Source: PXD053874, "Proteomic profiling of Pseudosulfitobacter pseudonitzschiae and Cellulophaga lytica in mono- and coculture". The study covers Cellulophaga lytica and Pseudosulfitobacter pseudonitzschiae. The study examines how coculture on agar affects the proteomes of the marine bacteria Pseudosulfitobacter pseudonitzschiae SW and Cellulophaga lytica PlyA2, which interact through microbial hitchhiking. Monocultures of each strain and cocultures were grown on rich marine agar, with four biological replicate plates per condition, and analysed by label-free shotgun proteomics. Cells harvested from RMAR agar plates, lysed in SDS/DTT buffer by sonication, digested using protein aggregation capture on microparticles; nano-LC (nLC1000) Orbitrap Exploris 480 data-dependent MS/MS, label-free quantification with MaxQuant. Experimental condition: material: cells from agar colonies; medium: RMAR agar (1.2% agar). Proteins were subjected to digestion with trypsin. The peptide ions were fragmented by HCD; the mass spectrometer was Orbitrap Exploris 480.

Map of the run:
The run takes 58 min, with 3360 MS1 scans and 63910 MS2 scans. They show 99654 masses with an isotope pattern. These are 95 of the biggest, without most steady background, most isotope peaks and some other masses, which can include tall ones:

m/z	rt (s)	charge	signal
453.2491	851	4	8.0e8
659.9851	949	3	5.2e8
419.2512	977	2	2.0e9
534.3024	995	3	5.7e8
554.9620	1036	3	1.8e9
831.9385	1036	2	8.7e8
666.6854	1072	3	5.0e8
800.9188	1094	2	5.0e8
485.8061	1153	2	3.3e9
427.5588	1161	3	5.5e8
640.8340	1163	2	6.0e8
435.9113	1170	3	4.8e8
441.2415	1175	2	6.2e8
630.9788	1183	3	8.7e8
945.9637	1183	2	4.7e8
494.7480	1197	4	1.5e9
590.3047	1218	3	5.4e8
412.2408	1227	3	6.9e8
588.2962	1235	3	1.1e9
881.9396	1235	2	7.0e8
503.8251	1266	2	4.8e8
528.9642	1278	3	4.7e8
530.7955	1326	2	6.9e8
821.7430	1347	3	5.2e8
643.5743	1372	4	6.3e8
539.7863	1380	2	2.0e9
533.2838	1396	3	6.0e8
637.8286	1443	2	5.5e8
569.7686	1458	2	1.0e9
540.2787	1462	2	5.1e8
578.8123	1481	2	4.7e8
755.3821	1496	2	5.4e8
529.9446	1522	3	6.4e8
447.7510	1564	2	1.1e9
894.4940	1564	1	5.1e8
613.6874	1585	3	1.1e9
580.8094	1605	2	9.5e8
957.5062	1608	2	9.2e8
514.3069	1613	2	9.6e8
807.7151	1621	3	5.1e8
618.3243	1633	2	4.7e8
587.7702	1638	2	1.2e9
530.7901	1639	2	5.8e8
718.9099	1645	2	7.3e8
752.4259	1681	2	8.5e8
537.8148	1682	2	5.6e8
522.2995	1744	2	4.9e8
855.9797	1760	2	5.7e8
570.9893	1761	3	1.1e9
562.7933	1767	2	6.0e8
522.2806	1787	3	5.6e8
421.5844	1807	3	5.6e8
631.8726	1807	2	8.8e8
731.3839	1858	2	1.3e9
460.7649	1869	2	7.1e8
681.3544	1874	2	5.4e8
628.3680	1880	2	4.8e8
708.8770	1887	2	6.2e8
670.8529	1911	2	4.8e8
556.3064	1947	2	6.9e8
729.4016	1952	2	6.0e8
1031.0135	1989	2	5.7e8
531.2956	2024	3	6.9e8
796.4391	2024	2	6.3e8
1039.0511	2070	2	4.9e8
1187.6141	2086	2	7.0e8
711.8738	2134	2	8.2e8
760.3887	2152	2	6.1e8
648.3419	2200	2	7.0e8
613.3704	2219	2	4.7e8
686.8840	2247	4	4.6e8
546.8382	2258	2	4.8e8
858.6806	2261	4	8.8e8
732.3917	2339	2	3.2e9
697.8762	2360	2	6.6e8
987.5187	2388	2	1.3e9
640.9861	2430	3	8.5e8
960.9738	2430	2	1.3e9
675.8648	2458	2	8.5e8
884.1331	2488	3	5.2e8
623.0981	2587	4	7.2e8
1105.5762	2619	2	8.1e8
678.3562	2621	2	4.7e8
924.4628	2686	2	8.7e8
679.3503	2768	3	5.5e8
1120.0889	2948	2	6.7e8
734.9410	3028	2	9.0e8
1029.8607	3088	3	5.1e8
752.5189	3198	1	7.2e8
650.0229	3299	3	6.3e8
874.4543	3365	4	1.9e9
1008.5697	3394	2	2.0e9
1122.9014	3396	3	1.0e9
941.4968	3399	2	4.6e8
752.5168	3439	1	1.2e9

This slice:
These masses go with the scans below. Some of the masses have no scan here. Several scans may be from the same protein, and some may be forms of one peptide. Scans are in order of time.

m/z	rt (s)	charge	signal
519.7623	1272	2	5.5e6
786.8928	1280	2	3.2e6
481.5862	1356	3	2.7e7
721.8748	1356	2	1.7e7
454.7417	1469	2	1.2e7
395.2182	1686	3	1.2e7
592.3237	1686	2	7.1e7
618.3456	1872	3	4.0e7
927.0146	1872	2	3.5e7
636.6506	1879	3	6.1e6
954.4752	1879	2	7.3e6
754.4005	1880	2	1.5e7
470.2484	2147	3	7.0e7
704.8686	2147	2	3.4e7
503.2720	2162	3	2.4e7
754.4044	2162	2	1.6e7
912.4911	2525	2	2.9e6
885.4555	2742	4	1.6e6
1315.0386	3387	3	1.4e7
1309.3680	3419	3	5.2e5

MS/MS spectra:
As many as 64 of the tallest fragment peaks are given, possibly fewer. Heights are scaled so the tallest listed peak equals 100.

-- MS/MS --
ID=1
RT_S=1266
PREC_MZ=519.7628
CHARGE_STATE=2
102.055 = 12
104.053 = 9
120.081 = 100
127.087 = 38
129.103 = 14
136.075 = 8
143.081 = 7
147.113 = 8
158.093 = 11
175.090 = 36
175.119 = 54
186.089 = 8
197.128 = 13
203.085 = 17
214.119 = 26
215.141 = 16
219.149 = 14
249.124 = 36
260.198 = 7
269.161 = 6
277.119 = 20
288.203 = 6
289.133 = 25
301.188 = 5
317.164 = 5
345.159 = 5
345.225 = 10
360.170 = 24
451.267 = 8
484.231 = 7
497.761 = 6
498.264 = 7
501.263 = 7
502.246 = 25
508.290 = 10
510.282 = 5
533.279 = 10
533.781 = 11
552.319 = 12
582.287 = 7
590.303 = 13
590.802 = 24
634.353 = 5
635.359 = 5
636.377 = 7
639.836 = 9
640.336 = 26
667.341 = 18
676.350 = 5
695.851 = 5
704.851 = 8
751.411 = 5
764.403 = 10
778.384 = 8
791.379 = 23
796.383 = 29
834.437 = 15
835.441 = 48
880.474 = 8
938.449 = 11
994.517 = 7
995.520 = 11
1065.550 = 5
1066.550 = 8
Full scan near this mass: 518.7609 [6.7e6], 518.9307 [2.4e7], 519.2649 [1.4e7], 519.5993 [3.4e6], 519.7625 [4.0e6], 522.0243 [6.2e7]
Possible peptides:
* EIEDTYIR (confidence 95%)
Protein: Type I phosphodiesterase/nucleotide pyrophosphatase (Celly_2080, F0REC6)
Labelled peaks: y1+ (175.119), y6+ (796.383), y5+ (667.341), a2+ (215.141), y4+ (552.319), a1+ (102.055), y1-NH3+ (158.093), y3+ (451.267), immonium Y (136.075), y2+ (288.203)

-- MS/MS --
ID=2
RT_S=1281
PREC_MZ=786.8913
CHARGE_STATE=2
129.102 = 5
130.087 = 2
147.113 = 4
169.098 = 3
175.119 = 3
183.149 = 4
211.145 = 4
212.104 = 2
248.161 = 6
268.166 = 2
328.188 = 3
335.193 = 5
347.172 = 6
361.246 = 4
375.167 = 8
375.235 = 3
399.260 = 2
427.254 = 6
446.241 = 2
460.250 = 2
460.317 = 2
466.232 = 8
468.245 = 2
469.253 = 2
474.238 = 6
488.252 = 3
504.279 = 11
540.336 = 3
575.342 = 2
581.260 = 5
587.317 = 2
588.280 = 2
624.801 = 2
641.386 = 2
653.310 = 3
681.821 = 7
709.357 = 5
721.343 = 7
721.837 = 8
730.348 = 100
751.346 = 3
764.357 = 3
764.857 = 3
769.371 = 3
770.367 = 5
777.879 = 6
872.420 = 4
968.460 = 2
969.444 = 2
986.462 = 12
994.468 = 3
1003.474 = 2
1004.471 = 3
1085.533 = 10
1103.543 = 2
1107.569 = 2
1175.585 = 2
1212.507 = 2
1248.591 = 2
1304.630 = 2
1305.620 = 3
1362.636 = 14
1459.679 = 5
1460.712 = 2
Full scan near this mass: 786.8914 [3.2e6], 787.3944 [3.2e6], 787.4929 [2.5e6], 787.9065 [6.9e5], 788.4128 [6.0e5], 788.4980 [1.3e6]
Possible peptides:
* IPGGYVNYKDMSTK (confidence 99%)
Protein: Type I phosphodiesterase/nucleotide pyrophosphatase (Celly_2080, F0REC6)
Labelled peaks: y13++ (730.348), y12+ (1362.636), y8+ (986.462), y9+ (1085.533), y4+ (466.232), y13-NH3++ (721.837), int KDM (375.167), y12++ (681.821), y13-H2O++ (721.343), p-H2O++ (777.879), y2+ (248.161), int PGGYV (474.238), y5+ (581.260), y1-H2O+ (129.102), y6+ (709.357), y3+ (335.193), y13+ (1459.679), y1+ (147.113), y7+ (872.420), a2+ (183.149), b2+ (211.145), y11++ (653.310), y11+ (1305.620), b5+ (488.252), int PGG (212.104), y10+ (1248.591), b3+ (268.166), int PGGYVN (588.280), y10++ (624.801), y8-NH3+ (969.444), b6+ (587.317), y1-NH3+ (130.087), y8-H2O+ (968.460)

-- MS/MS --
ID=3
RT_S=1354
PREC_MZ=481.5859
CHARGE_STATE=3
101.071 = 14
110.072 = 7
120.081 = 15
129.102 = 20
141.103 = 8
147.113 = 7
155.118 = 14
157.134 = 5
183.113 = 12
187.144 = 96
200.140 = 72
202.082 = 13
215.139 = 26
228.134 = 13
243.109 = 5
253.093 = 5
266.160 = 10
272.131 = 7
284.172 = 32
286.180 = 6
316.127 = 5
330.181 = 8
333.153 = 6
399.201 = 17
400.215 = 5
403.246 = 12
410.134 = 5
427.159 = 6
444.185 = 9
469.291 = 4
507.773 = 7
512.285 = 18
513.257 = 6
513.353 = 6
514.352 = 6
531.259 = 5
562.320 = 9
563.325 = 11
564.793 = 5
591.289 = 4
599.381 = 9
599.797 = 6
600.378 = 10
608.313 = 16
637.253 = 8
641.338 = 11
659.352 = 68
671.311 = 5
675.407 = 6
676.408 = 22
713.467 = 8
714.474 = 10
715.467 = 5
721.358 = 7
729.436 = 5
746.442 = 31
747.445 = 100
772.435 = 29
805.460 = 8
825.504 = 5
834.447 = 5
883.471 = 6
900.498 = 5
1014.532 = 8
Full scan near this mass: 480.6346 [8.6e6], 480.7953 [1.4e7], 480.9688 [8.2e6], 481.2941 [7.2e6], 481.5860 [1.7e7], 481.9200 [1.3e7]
Possible peptides:
* NISNNQIFLDHK (confidence 99%)
Protein: Type I phosphodiesterase/nucleotide pyrophosphatase (Celly_2080, F0REC6)
Labelled peaks: a2+ (200.140), y5+ (659.352), y2+ (284.172), y6+ (772.435), y1-H2O+ (129.102), y4+ (512.285), y3+ (399.201), y10++ (608.313), immonium F (120.081), immonium Q (101.071), b2+ (228.134), y5-H2O+ (641.338), y2-H2O+ (266.160), int SNNQ (444.185), y8+ (1014.532), y5++ (330.181), y1+ (147.113), immonium H (110.072), y8++ (507.773), y10-NH3++ (599.797), y7-NH3+ (883.471), b6+ (671.311), y9++ (564.793), y7+ (900.498), int SNN (316.127)

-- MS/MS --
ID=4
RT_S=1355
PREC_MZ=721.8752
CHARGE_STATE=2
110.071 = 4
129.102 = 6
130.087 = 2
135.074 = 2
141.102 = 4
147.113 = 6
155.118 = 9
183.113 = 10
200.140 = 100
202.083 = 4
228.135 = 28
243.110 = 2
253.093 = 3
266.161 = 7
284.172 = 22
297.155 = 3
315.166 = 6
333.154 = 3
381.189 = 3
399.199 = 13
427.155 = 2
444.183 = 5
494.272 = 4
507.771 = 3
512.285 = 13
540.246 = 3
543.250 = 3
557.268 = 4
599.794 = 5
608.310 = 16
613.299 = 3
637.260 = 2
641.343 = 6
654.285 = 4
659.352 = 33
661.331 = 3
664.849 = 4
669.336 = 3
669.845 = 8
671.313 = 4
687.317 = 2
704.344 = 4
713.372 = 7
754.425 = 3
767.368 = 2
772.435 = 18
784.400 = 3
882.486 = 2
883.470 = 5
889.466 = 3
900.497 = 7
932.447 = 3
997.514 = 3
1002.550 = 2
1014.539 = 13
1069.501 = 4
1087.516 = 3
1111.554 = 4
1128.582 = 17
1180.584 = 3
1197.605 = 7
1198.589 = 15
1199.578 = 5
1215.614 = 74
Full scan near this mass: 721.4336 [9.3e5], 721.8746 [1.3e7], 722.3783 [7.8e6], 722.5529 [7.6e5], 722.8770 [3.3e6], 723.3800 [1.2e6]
The same neutral mass as scan 3, in a different charge state and at about the same time. The peaks in common include that scan's y3+, y4+, y5+, y6+, y7+, y8+, y8++ and y10++.
Possible peptides:
* NISNNQIFLDHK (confidence 99%)
Protein: Type I phosphodiesterase/nucleotide pyrophosphatase (Celly_2080, F0REC6)
Labelled peaks: a2+ (200.140), y10+ (1215.614), y5+ (659.352), b2+ (228.135), y2+ (284.172), y6+ (772.435), y9+ (1128.582), y10++ (608.310), y10-NH3+ (1198.589), y8+ (1014.539), y3+ (399.199), y4+ (512.285), y7+ (900.497), y10-H2O+ (1197.605), y2-H2O+ (266.161), y1-H2O+ (129.102), y1+ (147.113), b3+ (315.166), y5-H2O+ (641.343), int SNNQ (444.183), y10-NH3++ (599.794), y7-NH3+ (883.470), b6+ (671.313), y9-NH3+ (1111.554), b6-NH3+ (654.285), int SN (202.083), immonium H (110.071), y4-H2O+ (494.272), y11++ (664.849), b5+ (543.250), y6-H2O+ (754.425), b3-H2O+ (297.155), y3-H2O+ (381.189), int DH (253.093), y8-NH3+ (997.514), b7+ (784.400), y8++ (507.771), b7-NH3+ (767.368), y1-NH3+ (130.087), int NQ (243.110), y7-H2O+ (882.486)

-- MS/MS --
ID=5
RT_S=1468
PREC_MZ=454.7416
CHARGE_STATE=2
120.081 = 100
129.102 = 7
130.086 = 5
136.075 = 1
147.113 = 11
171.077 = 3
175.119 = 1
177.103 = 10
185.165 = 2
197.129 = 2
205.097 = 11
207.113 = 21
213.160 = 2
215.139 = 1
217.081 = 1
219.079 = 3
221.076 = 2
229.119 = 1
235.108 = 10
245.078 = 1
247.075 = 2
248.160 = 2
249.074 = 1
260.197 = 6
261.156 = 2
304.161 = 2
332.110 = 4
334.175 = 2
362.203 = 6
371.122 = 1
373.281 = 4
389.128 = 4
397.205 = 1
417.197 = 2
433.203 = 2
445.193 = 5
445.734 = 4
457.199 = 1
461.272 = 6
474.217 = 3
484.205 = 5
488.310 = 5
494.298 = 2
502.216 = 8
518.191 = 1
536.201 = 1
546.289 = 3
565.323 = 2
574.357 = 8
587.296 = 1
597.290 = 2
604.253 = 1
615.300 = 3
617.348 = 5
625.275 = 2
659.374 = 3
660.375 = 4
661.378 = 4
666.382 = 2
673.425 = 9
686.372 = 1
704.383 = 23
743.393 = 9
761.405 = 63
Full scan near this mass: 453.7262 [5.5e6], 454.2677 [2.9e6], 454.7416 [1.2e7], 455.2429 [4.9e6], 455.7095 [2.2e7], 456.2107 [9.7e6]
Possible peptides:
* FGSEDLIK (confidence 99%)
Protein: Type I phosphodiesterase/nucleotide pyrophosphatase (Celly_2080, F0REC6)
Labelled peaks: immonium F (120.081), y7+ (761.405), y6+ (704.383), b2+ (205.097), y1+ (147.113), a2+ (177.103), y7-H2O+ (743.393), y1-H2O+ (129.102), y2+ (260.197), y1-NH3+ (130.086), y4+ (488.310), int SEDL (445.193), y5+ (617.348), y3+ (373.281), p-H2O++ (445.734), int GSED (389.128), int SED (332.110), int ED (245.078), int DL (229.119), b5-H2O+ (518.191), int SE (217.081), b5+ (536.201), y6-H2O+ (686.372)
Another precursor seems to contribute: SFVLVTNK, 2+, precursor 454.27. Ions: b2+ (235.108), y2+ (261.156), b3+ (334.175), y3+ (362.203), y4+ (461.272), y5+ (574.357), y6+ (673.425)

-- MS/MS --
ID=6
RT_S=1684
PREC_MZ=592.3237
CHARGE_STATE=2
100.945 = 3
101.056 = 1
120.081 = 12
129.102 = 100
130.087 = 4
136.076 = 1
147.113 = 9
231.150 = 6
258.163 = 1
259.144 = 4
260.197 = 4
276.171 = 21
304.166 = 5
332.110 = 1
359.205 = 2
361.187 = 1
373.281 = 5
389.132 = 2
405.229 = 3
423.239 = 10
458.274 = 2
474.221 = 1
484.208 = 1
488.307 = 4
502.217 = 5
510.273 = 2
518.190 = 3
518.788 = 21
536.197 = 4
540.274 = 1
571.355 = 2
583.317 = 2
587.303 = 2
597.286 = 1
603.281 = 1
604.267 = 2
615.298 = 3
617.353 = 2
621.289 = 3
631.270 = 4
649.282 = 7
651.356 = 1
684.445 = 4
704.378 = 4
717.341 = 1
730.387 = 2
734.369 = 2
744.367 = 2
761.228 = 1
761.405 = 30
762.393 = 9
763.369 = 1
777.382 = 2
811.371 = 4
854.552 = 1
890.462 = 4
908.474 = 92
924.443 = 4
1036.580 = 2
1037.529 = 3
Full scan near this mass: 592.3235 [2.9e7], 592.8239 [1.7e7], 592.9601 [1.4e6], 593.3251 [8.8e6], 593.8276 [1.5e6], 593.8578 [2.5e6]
Relative to scan 5, this peptide measures about 275.16 Da heavier. Shared peaks include that scan's y1+, y2+, y3+, y4+, y5+, y6+ and y7+. Moved by the same mass: scan 5's b5+ to 811.371 (b7+ here).
Possible peptides:
* FKFGSEDLIK (confidence 99%)
Protein: Type I phosphodiesterase/nucleotide pyrophosphatase (Celly_2080, F0REC6)
Labelled peaks: y1-H2O+ (129.102), y8+ (908.474), y7+ (761.405), y9++ (518.788), b2+ (276.171), immonium F (120.081), b3+ (423.239), y1+ (147.113), y3+ (373.281), y6+ (704.378), b8+ (924.443), y8-H2O+ (890.462), b7+ (811.371), y1-NH3+ (130.087), y2+ (260.197), y4+ (488.307), b2-NH3+ (259.144), b9+ (1037.529), b3-H2O+ (405.229), p-H2O++ (583.317), int GSED (389.132), y9+ (1036.580), y5+ (617.353), b2-H2O+ (258.163), int SED (332.110)

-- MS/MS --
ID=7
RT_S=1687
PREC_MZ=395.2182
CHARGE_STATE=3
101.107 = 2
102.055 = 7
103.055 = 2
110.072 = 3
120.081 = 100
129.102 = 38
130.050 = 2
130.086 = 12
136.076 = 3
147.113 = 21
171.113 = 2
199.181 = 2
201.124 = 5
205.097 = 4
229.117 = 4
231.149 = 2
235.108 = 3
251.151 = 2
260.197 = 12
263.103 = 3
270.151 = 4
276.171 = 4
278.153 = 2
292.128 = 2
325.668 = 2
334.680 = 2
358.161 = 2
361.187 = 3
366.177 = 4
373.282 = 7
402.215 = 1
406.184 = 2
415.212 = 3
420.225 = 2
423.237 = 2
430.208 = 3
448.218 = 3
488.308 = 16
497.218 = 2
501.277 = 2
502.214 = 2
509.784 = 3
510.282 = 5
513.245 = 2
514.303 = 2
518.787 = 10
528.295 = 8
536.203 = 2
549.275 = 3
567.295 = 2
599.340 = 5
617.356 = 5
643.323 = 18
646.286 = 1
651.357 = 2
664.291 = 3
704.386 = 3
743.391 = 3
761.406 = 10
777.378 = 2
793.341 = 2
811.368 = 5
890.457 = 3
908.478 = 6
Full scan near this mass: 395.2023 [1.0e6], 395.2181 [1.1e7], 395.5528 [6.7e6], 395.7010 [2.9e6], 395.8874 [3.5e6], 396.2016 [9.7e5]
Same neutral mass as scan 6, at another charge and at about the same time. Recurring here: that scan's y2+, y3+, y4+, y5+, y6+, y7+, y8+ and y9++.
Possible peptides:
* FKFGSEDLIK (confidence 99%)
Protein: Type I phosphodiesterase/nucleotide pyrophosphatase (Celly_2080, F0REC6)
Labelled peaks: immonium F (120.081), y1-H2O+ (129.102), y1+ (147.113), y4+ (488.308), y2+ (260.197), y1-NH3+ (130.086), y9++ (518.787), y7+ (761.406), immonium E (102.055), y3+ (373.282), y8+ (908.478), y9-NH3++ (510.282), y5+ (617.356), y5-H2O+ (599.340), b7+ (811.368), int DL-CO (201.124), b2+ (276.171), int DL (229.117), int FG (205.097), y6+ (704.386), y8-H2O+ (890.457), y9-H2O++ (509.784), b5-H2O+ (549.275), y7-H2O+ (743.391), int EDL (358.161), int KFGS (420.225), int FGS (292.128), b7++ (406.184), b5+ (567.295), b3+ (423.237), immonium K (101.107), b7-H2O+ (793.341)

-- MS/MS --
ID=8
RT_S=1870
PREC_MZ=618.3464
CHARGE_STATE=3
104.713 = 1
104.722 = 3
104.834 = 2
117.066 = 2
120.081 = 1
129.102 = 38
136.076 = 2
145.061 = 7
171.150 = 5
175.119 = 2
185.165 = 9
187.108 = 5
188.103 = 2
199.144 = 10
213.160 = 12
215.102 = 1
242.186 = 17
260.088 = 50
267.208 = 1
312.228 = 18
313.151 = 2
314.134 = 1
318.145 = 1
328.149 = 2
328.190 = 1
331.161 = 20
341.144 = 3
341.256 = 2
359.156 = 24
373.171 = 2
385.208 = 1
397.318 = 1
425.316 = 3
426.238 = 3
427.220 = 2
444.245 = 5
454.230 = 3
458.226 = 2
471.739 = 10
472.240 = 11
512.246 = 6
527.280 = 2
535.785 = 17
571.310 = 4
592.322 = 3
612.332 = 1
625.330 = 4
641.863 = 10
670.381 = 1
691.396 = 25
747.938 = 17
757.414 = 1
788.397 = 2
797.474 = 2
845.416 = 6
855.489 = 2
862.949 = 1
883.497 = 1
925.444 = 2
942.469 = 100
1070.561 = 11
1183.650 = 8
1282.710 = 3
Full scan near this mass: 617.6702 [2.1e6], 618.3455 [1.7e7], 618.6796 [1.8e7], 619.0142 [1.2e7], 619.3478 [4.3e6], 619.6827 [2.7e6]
Possible peptides:
* SGDVLVVLKPGYISYSR (confidence 99%)
Protein: Type I phosphodiesterase/nucleotide pyrophosphatase (Celly_2080, F0REC6)
Labelled peaks: y8+ (942.469), b3+ (260.088), y12++ (691.396), b4+ (359.156), a4+ (331.161), int VLV (312.228), y9++ (535.785), y13++ (747.938), int LK (242.186), int VL (213.160), b5+ (472.240), y9+ (1070.561), int VV (199.144), y11++ (641.863), y8++ (471.739), int VL-CO (185.165), y10+ (1183.650), b2+ (145.061), y4+ (512.246), y7+ (845.416), a5+ (444.245), int DV-CO (187.108), int VV-CO (171.150), b6+ (571.310), y5+ (625.330), y10++ (592.322), y11+ (1282.710), int LVVL (425.316), b5-H2O+ (454.230), b4-H2O+ (341.144), y6+ (788.397), y8-NH3+ (925.444), a2+ (117.066), y14++ (797.474), y1+ (175.119), immonium Y (136.076), int VLK (341.256), int DV (215.102), y16++ (883.497), int PGY (318.145), b7+ (670.381), int GDVL (385.208)

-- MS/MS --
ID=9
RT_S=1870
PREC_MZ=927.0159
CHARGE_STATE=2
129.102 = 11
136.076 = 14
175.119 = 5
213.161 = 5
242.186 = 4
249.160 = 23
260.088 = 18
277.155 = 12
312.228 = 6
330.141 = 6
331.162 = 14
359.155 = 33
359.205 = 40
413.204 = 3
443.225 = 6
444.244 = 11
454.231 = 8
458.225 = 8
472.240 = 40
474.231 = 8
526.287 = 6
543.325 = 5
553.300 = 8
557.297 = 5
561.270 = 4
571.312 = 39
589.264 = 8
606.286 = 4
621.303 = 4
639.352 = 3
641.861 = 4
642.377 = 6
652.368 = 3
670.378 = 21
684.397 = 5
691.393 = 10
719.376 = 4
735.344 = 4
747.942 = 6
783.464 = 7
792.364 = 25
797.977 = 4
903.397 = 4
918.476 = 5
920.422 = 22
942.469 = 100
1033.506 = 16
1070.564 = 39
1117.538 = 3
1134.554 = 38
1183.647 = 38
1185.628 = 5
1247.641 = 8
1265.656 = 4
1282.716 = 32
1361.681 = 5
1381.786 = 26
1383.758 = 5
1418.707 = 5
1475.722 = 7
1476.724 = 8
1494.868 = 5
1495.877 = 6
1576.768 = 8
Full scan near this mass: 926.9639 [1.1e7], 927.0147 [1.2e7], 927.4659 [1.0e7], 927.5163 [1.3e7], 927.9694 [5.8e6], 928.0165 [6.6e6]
Same neutral mass as scan 8, in a different charge state and at about the same time. The peaks in common include that scan's y1+, y8+, y9+, y10+, y11+, y11++, y12++ and y13++.
Possible peptides:
* SGDVLVVLKPGYISYSR (confidence 99%)
Protein: Type I phosphodiesterase/nucleotide pyrophosphatase (Celly_2080, F0REC6)
Labelled peaks: y8+ (942.469), b5+ (472.240), y9+ (1070.564), b6+ (571.312), y10+ (1183.647), b4+ (359.155), y11+ (1282.716), y12+ (1381.786), b7+ (670.378), b3+ (260.088), a4+ (331.162), immonium Y (136.076), a5+ (444.244), y12++ (691.393), b5-H2O+ (454.231), b6-H2O+ (553.300), b8+ (783.464), y13+ M+1 (1495.877), int VLV (312.228), y13++ (747.942), y13+ (1494.868), int VL (213.161), y1+ (175.119), int LK (242.186), y11++ (641.861), b7-H2O+ (652.368)
Another precursor seems to contribute: YLTGGNITLQGNFDPSR, 2+, precursor 926.96. Ions: b2+ (277.155), y3+ (359.205), y4+ (474.231), b6+ (606.286), y5+ (621.303), b7+ (719.376), y6+ (735.344), y7+ (792.364), y8+ (920.422), y9+ (1033.506), y10+ (1134.554), y11+ (1247.641), y12+ (1361.681), y13+ (1418.707), y14+ (1475.722), y15+ (1576.768)

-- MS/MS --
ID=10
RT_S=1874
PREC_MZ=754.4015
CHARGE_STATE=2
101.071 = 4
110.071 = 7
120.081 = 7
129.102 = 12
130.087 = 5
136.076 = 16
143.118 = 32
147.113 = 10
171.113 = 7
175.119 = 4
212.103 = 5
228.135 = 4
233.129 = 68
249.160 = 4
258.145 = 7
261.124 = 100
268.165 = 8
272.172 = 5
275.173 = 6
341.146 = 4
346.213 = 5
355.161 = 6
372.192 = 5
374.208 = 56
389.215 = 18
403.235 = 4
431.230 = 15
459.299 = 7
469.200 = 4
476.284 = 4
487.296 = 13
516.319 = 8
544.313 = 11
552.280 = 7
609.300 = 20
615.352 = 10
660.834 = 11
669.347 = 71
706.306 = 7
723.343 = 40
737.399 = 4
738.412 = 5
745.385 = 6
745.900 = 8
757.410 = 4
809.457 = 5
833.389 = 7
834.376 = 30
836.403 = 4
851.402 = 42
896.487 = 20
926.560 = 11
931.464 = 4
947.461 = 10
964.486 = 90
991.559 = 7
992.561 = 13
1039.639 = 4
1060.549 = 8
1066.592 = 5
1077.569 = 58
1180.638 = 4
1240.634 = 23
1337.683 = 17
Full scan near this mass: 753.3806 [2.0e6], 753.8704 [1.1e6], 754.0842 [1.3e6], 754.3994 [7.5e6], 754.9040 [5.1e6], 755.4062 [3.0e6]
Possible peptides:
* GIPYILQNGYNQK (confidence 99%)
Protein: Type I phosphodiesterase/nucleotide pyrophosphatase (Celly_2080, F0REC6)
Labelled peaks: int PY (261.124), y8+ (964.486), y11++ (669.347), int PY-CO (233.129), y9+ (1077.569), int IPY (374.208), y7+ (851.402), y6+ (723.343), a2+ (143.118), y7-NH3+ (834.376), y10+ (1240.634), y5+ (609.300), y3+ (389.215), y11+ (1337.683), immonium Y (136.076), b4+ (431.230), int IPYI (487.296), y1-H2O+ (129.102), y11-NH3++ (660.834), b5+ (544.313), int PYILQ (615.352), y8-NH3+ (947.461), y1+ (147.113), b3+ (268.165), y9-NH3+ (1060.549), a5+ (516.319), b2+ (171.113), y2-NH3+ (258.145), y4+ (552.280), y2+ (275.173), y3-NH3+ (372.192), y1-NH3+ (130.087), a4+ (403.235), immonium Q (101.071)

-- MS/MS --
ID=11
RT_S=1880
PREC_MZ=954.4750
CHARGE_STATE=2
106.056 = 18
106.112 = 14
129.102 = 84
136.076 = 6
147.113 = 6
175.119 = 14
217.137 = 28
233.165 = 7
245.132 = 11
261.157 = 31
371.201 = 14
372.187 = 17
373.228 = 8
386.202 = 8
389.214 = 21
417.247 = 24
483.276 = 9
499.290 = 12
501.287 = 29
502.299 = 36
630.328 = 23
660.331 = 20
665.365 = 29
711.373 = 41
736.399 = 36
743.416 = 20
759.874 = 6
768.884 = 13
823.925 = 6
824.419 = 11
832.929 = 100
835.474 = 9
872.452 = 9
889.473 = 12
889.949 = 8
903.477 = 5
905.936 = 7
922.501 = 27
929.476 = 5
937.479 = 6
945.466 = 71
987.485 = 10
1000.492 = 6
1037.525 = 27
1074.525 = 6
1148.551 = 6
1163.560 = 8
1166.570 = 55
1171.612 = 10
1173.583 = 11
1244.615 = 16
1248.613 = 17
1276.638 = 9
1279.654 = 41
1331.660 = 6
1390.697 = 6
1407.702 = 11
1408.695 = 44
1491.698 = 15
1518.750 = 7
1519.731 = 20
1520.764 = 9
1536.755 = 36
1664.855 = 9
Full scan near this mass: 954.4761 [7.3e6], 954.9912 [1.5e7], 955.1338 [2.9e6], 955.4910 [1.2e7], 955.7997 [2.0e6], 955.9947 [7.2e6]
Possible peptides:
* EIEDTYIRLDQDLER (confidence 90%)
Protein: Type I phosphodiesterase/nucleotide pyrophosphatase (Celly_2080, F0REC6)
Labelled peaks: p-H2O++ (945.466), y11++ (711.373), y12+ (1536.755), y3+ (417.247), y5+ (660.331), y12-NH3+ (1519.731), b10+ (1248.613), b12+ (1491.698), y1+ (175.119), y12++ (768.884), y14++ (889.949), y12-H2O+ (1518.750), immonium Y (136.076), y12-H2O++ (759.874)

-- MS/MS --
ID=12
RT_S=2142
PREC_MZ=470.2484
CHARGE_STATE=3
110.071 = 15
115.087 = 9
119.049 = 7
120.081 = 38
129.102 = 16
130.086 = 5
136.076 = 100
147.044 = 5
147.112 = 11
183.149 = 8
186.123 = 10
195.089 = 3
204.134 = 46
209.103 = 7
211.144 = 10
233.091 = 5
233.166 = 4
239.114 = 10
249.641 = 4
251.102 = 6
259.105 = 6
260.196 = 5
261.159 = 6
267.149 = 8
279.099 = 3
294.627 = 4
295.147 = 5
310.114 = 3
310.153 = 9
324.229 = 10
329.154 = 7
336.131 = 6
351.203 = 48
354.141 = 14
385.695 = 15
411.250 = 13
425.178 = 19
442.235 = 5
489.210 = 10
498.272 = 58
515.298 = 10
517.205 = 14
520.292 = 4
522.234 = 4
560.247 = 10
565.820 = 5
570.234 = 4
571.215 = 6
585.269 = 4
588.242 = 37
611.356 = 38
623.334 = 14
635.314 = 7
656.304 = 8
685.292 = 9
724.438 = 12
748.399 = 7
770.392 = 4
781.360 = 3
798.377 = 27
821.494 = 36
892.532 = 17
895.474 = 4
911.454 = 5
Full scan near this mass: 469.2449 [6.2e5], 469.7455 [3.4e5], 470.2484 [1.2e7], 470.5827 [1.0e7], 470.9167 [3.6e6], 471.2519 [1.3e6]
Possible peptides:
* YDTHAPLLFFGK (confidence 99%)
Protein: Type I phosphodiesterase/nucleotide pyrophosphatase (Celly_2080, F0REC6)
Labelled peaks: immonium Y (136.076), y4+ (498.272), y3+ (351.203), y2+ (204.134), y5+ (611.356), immonium F (120.081), b5+ (588.242), y7+ (821.494), b7+ (798.377), int DTHA (425.178), y8+ (892.532), y1-H2O+ (129.102), immonium H (110.071), int DTH (354.141), y11++ (623.334), b4+ (517.205), y7++ (411.250), y6+ (724.438), y1+ (147.112), a5+ (560.247), a4+ (489.210), int PL (211.144), y2-H2O+ (186.123), int PLL (324.229), y9++ (515.298), int TH (239.114), int THA (310.153), b6+ (685.292), int PL-CO (183.149), int FF-CO (267.149), int HA (209.103), int DTH-H2O (336.131), b4++ (259.105), int LF (261.159), a2+ (251.102), b8+ (911.454), y10++ (565.820), y1-NH3+ (130.086), int FF (295.147), y4++ (249.641), int LF-CO (233.166), b5++ (294.627), b5-H2O+ (570.234), b2+ (279.099)

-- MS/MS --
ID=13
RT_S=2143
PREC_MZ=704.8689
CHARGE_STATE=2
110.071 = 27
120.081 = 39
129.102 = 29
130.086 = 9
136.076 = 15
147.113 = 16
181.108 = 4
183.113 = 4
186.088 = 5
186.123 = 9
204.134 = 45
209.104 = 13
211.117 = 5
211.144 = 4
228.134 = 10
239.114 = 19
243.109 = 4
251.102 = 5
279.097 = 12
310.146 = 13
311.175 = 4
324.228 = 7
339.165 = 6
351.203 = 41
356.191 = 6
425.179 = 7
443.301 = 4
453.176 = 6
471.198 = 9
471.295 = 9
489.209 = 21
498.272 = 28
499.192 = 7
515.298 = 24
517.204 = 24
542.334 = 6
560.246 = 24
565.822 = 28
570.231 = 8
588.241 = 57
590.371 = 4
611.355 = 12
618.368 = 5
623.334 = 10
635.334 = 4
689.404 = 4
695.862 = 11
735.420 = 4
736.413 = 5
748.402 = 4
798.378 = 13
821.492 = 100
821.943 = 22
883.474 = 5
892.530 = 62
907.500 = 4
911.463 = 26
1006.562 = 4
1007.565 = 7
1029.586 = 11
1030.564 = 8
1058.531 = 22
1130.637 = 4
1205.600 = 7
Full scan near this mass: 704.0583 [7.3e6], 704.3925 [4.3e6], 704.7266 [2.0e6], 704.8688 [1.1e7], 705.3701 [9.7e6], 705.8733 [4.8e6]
Same neutral mass as scan 12, in a different charge state and at about the same time. The peaks in common include that scan's y3+, y4+, y5+, y7+, y8+, y9++, y10++ and y11++.
Possible peptides:
* YDTHAPLLFFGK (confidence 99%)
Protein: Type I phosphodiesterase/nucleotide pyrophosphatase (Celly_2080, F0REC6)
Labelled peaks: y7+ (821.492), y8+ (892.530), b5+ (588.241), y2+ (204.134), y3+ (351.203), immonium F (120.081), y1-H2O+ (129.102), y10++ (565.822), y4+ (498.272), immonium H (110.071), b8+ (911.463), b4+ (517.204), y9++ (515.298), a5+ (560.246), b9+ (1058.531), a4+ (489.209), int TH (239.114), y1+ (147.113), immonium Y (136.076), int HA (209.104), b7+ (798.378), b2+ (279.097), y5+ (611.355), y9+ (1029.586), p-H2O++ (695.862), y11++ (623.334), y1-NH3+ (130.086), y2-H2O+ (186.123), int PLLF (471.295), b5-H2O+ (570.231), int PLL (324.228), int DTHA (425.179), b4-H2O+ (499.192), b10+ (1205.600), int PLLFF (618.368), a2+ (251.102), y10+ (1130.637), int PL (211.144), int HA-CO (181.108)

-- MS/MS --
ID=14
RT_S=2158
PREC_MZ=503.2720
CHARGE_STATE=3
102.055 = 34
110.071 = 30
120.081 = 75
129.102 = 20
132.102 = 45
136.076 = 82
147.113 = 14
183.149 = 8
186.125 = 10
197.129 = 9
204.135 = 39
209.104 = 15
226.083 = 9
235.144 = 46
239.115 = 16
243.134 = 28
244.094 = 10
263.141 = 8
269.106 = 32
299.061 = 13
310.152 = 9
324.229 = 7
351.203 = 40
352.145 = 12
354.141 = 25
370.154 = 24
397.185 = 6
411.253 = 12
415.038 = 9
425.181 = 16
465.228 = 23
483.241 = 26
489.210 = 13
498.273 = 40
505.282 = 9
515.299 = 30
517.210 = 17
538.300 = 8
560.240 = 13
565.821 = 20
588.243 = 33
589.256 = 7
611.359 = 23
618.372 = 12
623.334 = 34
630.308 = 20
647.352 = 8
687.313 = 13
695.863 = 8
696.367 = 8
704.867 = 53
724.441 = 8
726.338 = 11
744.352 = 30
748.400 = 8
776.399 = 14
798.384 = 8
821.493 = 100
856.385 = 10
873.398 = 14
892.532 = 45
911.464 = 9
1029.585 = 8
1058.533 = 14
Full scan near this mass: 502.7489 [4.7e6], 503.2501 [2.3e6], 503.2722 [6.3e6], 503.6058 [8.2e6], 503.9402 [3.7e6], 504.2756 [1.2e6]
Against scan 12, this peptide measures about 99.07 Da heavier. Recurring here: that scan's y5+, y6+, y7+, y7++, y8+, y9++, y10++ and y11++. Moved by the same mass: that scan's b5+ to 687.313 (b6+ here).
Possible peptides:
* VYDTHAPLLFFGK (confidence 99%)
Protein: Type I phosphodiesterase/nucleotide pyrophosphatase (Celly_2080, F0REC6)
Labelled peaks: y7+ (821.493), immonium Y (136.076), immonium F (120.081), y12++ (704.867), a2+ (235.144), y8+ (892.532), y4+ (498.273), y3+ (351.203), y2+ (204.135), y11++ (623.334), y9++ (515.299), immonium H (110.071), int DTH (354.141), y5+ (611.359), y1-H2O+ (129.102), y10++ (565.821), int TH (239.115), int DTHA (425.181), int HA (209.104), y1+ (147.113), b6+ (687.313), y7++ (411.253), y2-H2O+ (186.125), int THA (310.152), y12-H2O++ M+1 (696.367), y12-H2O++ (695.863), b2+ (263.141), y9+ (1029.585), y6+ (724.441), int PLL (324.229)

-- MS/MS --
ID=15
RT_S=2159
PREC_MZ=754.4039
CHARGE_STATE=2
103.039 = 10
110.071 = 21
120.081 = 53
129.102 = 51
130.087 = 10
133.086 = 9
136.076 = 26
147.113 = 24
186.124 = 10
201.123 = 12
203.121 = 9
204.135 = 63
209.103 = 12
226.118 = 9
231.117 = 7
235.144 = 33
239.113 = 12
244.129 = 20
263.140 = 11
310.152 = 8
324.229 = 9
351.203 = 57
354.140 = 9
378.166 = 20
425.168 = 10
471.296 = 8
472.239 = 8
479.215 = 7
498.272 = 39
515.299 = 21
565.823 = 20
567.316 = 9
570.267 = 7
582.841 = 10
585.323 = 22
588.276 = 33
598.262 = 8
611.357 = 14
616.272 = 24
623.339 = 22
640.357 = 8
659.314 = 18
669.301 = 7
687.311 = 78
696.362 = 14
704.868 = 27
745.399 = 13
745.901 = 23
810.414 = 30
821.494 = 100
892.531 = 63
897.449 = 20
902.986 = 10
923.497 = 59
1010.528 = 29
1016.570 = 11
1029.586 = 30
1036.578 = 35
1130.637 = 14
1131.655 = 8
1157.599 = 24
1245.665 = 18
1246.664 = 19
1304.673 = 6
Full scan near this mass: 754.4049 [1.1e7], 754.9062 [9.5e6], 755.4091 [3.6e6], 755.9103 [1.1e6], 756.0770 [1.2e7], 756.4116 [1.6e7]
The same neutral mass as scan 14, in a different charge state and at about the same time. Shared peaks include scan 14's y5+, y7+, y8+, y9+, y9++, y10++, y11++ and y12++.
Possible peptides:
* VYDTHAPLLFFGK (confidence 99%)
Protein: Type I phosphodiesterase/nucleotide pyrophosphatase (Celly_2080, F0REC6)
Labelled peaks: y7+ (821.494), b6+ (687.311), y8+ (892.531), y2+ (204.135), y3+ (351.203), immonium F (120.081), y1-H2O+ (129.102), y4+ (498.272), a2+ (235.144), a5+ (588.276), y9+ (1029.586), b9+ (1010.528), y12++ (704.868), immonium Y (136.076), b5+ (616.272), y1+ (147.113), b10+ (1157.599), p-H2O++ M+1 (745.901), y11++ (623.339), y9++ (515.299), immonium H (110.071), y10++ (565.823), b8+ (897.449), b3+ (378.166), y11+ M+1 (1246.664), y11+ (1245.665), a6+ (659.314), y10+ (1130.637), y5+ (611.357), p-H2O++ (745.399), int TH (239.113), int HA (209.103), b2+ (263.140), y1-NH3+ (130.087), y2-H2O+ (186.124), int PLL (324.229), int DTH (354.140), b5-H2O+ (598.262), int PLLF (471.296), int THA (310.152), b4+ (479.215), b6-H2O+ (669.301), b11+ (1304.673)

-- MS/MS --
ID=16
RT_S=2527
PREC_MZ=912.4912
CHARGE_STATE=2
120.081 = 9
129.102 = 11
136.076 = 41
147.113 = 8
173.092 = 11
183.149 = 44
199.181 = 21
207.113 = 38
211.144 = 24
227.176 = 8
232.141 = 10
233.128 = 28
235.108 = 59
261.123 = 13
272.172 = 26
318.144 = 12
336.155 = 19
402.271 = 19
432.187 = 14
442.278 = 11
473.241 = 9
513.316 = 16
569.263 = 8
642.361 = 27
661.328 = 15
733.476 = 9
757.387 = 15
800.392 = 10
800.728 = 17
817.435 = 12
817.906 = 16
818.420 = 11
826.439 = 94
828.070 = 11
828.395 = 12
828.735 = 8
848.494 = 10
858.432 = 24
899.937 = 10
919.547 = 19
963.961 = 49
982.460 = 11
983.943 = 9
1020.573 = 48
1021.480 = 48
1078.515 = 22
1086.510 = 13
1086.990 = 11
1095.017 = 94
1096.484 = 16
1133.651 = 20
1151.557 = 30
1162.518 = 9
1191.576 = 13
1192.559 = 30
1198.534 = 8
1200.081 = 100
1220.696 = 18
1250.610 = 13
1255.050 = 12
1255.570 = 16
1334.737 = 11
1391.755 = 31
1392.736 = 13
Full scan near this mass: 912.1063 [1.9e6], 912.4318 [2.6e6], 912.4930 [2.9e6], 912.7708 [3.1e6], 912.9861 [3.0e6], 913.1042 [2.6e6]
Possible peptides:
* ATPYGNSLTADFAIAALK (confidence 90%)
Protein: Type I phosphodiesterase/nucleotide pyrophosphatase (Celly_2080, F0REC6)
Labelled peaks: y16++ (826.439), y10+ (1020.573), immonium Y (136.076), y14+ (1391.755), y11+ (1133.651), y4+ (402.271), y12+ (1220.696), int PYGN (432.187), y16-H2O++ (817.435), int PYG (318.144), b2+ (173.092), y13+ (1334.737), y1-H2O+ (129.102), y8+ (848.494), immonium F (120.081), y1+ (147.113)

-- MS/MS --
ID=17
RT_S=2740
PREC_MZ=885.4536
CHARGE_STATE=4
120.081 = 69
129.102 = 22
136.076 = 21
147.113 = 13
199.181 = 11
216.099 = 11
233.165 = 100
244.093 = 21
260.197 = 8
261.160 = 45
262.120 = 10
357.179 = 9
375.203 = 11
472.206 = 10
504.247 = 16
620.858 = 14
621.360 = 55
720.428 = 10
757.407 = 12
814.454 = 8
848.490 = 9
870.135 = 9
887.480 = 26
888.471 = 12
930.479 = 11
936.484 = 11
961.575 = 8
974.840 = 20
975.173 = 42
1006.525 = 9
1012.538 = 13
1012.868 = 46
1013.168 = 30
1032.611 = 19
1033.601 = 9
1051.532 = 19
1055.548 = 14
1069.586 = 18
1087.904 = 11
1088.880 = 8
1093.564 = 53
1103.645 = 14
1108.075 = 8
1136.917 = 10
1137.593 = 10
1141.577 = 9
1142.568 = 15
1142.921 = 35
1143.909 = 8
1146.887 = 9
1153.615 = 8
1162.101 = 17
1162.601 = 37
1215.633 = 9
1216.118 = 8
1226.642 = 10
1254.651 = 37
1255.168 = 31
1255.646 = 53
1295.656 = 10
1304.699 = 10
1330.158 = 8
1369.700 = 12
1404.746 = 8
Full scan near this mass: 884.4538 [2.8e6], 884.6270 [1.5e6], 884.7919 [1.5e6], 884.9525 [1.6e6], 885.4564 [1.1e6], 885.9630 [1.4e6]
Possible peptides:
* LFNELDAEVGKGEYTVFLSADHAAIQVPTYLK (confidence 90%)
Protein: Type I phosphodiesterase/nucleotide pyrophosphatase (Celly_2080, F0REC6)
Labelled peaks: a2+ (233.165), immonium F (120.081), y5+ (621.360), y30+++ (1093.564), b12-H2O+ (1255.646), y28+++ M+1 (1012.868), b2+ (261.160), y27+++ M+1 (975.173), y23++ (1254.651), y21++ M+1 (1162.601), y16++ (887.480), y1-H2O+ (129.102), int NE (244.093), immonium Y (136.076), y27+++ (974.840), y9+ (1032.611), y21++ (1162.101), b4+ (504.247), y31+++ (1142.568), y10+ (1103.645), y11++ (620.858), y29+++ (1055.548), y28+++ (1012.538), y1+ (147.113), y14++ (757.407), b3+ (375.203), int NE-CO (216.099), y26+++ (936.484), int NELD (472.206), y6+ (720.428), int FN (262.120), y7+ (848.490), int NEL (357.179), y2+ (260.197), y8+ (961.575)

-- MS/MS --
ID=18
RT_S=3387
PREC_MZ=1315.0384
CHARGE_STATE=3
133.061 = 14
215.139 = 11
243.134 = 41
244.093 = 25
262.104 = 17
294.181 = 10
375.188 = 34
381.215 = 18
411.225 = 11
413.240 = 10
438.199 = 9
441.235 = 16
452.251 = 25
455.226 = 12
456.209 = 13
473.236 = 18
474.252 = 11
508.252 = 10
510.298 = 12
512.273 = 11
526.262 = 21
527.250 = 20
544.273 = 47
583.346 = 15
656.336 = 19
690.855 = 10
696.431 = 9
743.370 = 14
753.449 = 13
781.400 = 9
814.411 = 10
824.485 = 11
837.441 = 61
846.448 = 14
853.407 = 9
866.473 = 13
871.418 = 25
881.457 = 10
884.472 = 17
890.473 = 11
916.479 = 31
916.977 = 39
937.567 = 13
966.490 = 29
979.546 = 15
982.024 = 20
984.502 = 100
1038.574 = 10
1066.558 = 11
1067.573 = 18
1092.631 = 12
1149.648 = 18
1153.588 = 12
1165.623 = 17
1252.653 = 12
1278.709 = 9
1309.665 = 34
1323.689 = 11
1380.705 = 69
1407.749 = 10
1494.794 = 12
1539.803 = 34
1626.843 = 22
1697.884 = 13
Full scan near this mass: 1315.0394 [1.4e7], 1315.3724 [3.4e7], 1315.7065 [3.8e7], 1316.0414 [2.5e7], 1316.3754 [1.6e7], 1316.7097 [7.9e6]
Possible peptides:
* QGSTVAPTEIPDIAPTISALLGIASPNGTTGKPIEAVLEN (confidence 90%)
Protein: Type I phosphodiesterase/nucleotide pyrophosphatase (Celly_2080, F0REC6)
Labelled peaks: b10+ (984.502), b14+ (1380.705), b6+ (544.273), int EI (243.134), b13+ (1309.665), y15+ (1539.803), y3+ (375.188), b10-H2O+ (966.490), b9+ (871.418), y2-H2O+ (244.093), y16+ (1626.843), b6-H2O+ (526.262), b6-NH3+ (527.250), y20-H2O++ (982.024), b5+ (473.236), y2+ (262.104), y8+ (884.472), int PTEI (441.235), int PTISAL (583.346), y1+ (133.061), b5-NH3+ (456.209), y17+ (1697.884), b5-H2O+ (455.226), int TI (215.139), int PIEA (411.225), y4+ (474.252), y21-H2O++ (1038.574), int IEAV (413.240), b9-H2O+ (853.407)

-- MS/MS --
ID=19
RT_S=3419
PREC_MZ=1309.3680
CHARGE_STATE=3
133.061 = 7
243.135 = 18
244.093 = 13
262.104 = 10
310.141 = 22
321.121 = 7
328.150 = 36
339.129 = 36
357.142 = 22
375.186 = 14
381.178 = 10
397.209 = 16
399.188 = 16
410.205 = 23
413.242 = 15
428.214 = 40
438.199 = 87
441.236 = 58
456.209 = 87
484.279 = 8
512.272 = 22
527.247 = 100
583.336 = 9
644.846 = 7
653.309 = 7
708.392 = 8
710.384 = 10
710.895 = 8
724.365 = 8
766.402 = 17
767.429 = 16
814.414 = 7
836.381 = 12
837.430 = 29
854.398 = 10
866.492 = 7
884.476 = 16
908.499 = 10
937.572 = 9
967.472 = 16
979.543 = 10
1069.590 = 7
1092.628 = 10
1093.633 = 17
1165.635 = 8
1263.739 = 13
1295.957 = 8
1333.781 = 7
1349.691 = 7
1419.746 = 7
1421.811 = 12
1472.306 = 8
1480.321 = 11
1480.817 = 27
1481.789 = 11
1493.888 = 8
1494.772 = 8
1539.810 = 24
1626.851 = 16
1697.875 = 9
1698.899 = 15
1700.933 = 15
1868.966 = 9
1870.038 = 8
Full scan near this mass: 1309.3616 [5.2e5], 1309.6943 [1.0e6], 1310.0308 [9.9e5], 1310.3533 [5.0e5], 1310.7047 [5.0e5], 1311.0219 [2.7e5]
Relative to scan 18, this peptide measures about 17.01 Da lighter. Shared peaks include that scan's y1+, y2+, y3+, y8+, y15+, y16+ and y17+. Moved by the same mass: that scan's b9+ to 854.398, b10+ to 967.472.
Possible peptides:
* (-17.03)-QGSTVAPTEIPDIAPTISALLGIASPNGTTGKPIEAVLEN (confidence 90%)
Protein: Type I phosphodiesterase/nucleotide pyrophosphatase (Celly_2080, F0REC6)
Labelled peaks: b6+ (527.247), b5-H2O+ (438.199), b5+ (456.209), int PTEI (441.236), a5+ (428.214), b4-H2O+ (339.129), int PTE (328.150), y30++ M+1 (1480.817), y15+ (1539.810), int PTE-H2O (310.141), b4+ (357.142), int EI (243.135), int APTE (399.188), int PDIA (397.209), y8+ (884.476), y16+ (1626.851), b10+ (967.472), int IEAV (413.242), y3+ (375.186), y2-H2O+ (244.093), b9-H2O+ (836.381), y30++ (1480.321), y2+ (262.104), b9+ (854.398), y17+ (1697.875), y10+ (1069.590), y1+ (133.061)

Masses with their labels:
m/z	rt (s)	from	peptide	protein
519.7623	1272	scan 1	EIEDTYIR	Type I phosphodiesterase/nucleotide pyrophosphatase (F0REC6)
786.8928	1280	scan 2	IPGGYVNYKDMSTK	Type I phosphodiesterase/nucleotide pyrophosphatase (F0REC6)
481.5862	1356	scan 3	NISNNQIFLDHK	Type I phosphodiesterase/nucleotide pyrophosphatase (F0REC6)
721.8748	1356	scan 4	NISNNQIFLDHK	Type I phosphodiesterase/nucleotide pyrophosphatase (F0REC6)
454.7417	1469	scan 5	FGSEDLIK	Type I phosphodiesterase/nucleotide pyrophosphatase (F0REC6)
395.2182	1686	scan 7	FKFGSEDLIK	Type I phosphodiesterase/nucleotide pyrophosphatase (F0REC6)
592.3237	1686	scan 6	FKFGSEDLIK	Type I phosphodiesterase/nucleotide pyrophosphatase (F0REC6)
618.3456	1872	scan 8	SGDVLVVLKPGYISYSR	Type I phosphodiesterase/nucleotide pyrophosphatase (F0REC6)
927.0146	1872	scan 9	SGDVLVVLKPGYISYSR	Type I phosphodiesterase/nucleotide pyrophosphatase (F0REC6)
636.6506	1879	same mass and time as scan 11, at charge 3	EIEDTYIRLDQDLER	Type I phosphodiesterase/nucleotide pyrophosphatase (F0REC6)
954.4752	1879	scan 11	EIEDTYIRLDQDLER	Type I phosphodiesterase/nucleotide pyrophosphatase (F0REC6)
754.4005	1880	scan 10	GIPYILQNGYNQK	Type I phosphodiesterase/nucleotide pyrophosphatase (F0REC6)
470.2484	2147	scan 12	YDTHAPLLFFGK	Type I phosphodiesterase/nucleotide pyrophosphatase (F0REC6)
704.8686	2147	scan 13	YDTHAPLLFFGK	Type I phosphodiesterase/nucleotide pyrophosphatase (F0REC6)
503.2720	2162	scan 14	VYDTHAPLLFFGK	Type I phosphodiesterase/nucleotide pyrophosphatase (F0REC6)
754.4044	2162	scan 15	VYDTHAPLLFFGK	Type I phosphodiesterase/nucleotide pyrophosphatase (F0REC6)
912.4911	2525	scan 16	ATPYGNSLTADFAIAALK	Type I phosphodiesterase/nucleotide pyrophosphatase (F0REC6)
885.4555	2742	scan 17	LFNELDAEVGKGEYTVFLSADHAAIQVPTYLK	Type I phosphodiesterase/nucleotide pyrophosphatase (F0REC6)
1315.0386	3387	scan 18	QGSTVAPTEIPDIAPTISALLGIASPNGTTGKPIEAVLEN	Type I phosphodiesterase/nucleotide pyrophosphatase (F0REC6)
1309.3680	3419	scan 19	(-17.03)-QGSTVAPTEIPDIAPTISALLGIASPNGTTGKPIEAVLEN	Type I phosphodiesterase/nucleotide pyrophosphatase (F0REC6)

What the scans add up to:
- Scans 1, 2, 3, 4, 5, 6, 7, 8, 9, 10, 11, 12, 13, 14, 15, 16, 17, 18 and 19: 13 peptides of Type I phosphodiesterase/nucleotide pyrophosphatase (Celly_2080, F0REC6). These scans cover residues 285-302, 335-381, 385-398, 405-426, 469-481, 483-499, 509-521 and 525-564 of its 564 residues.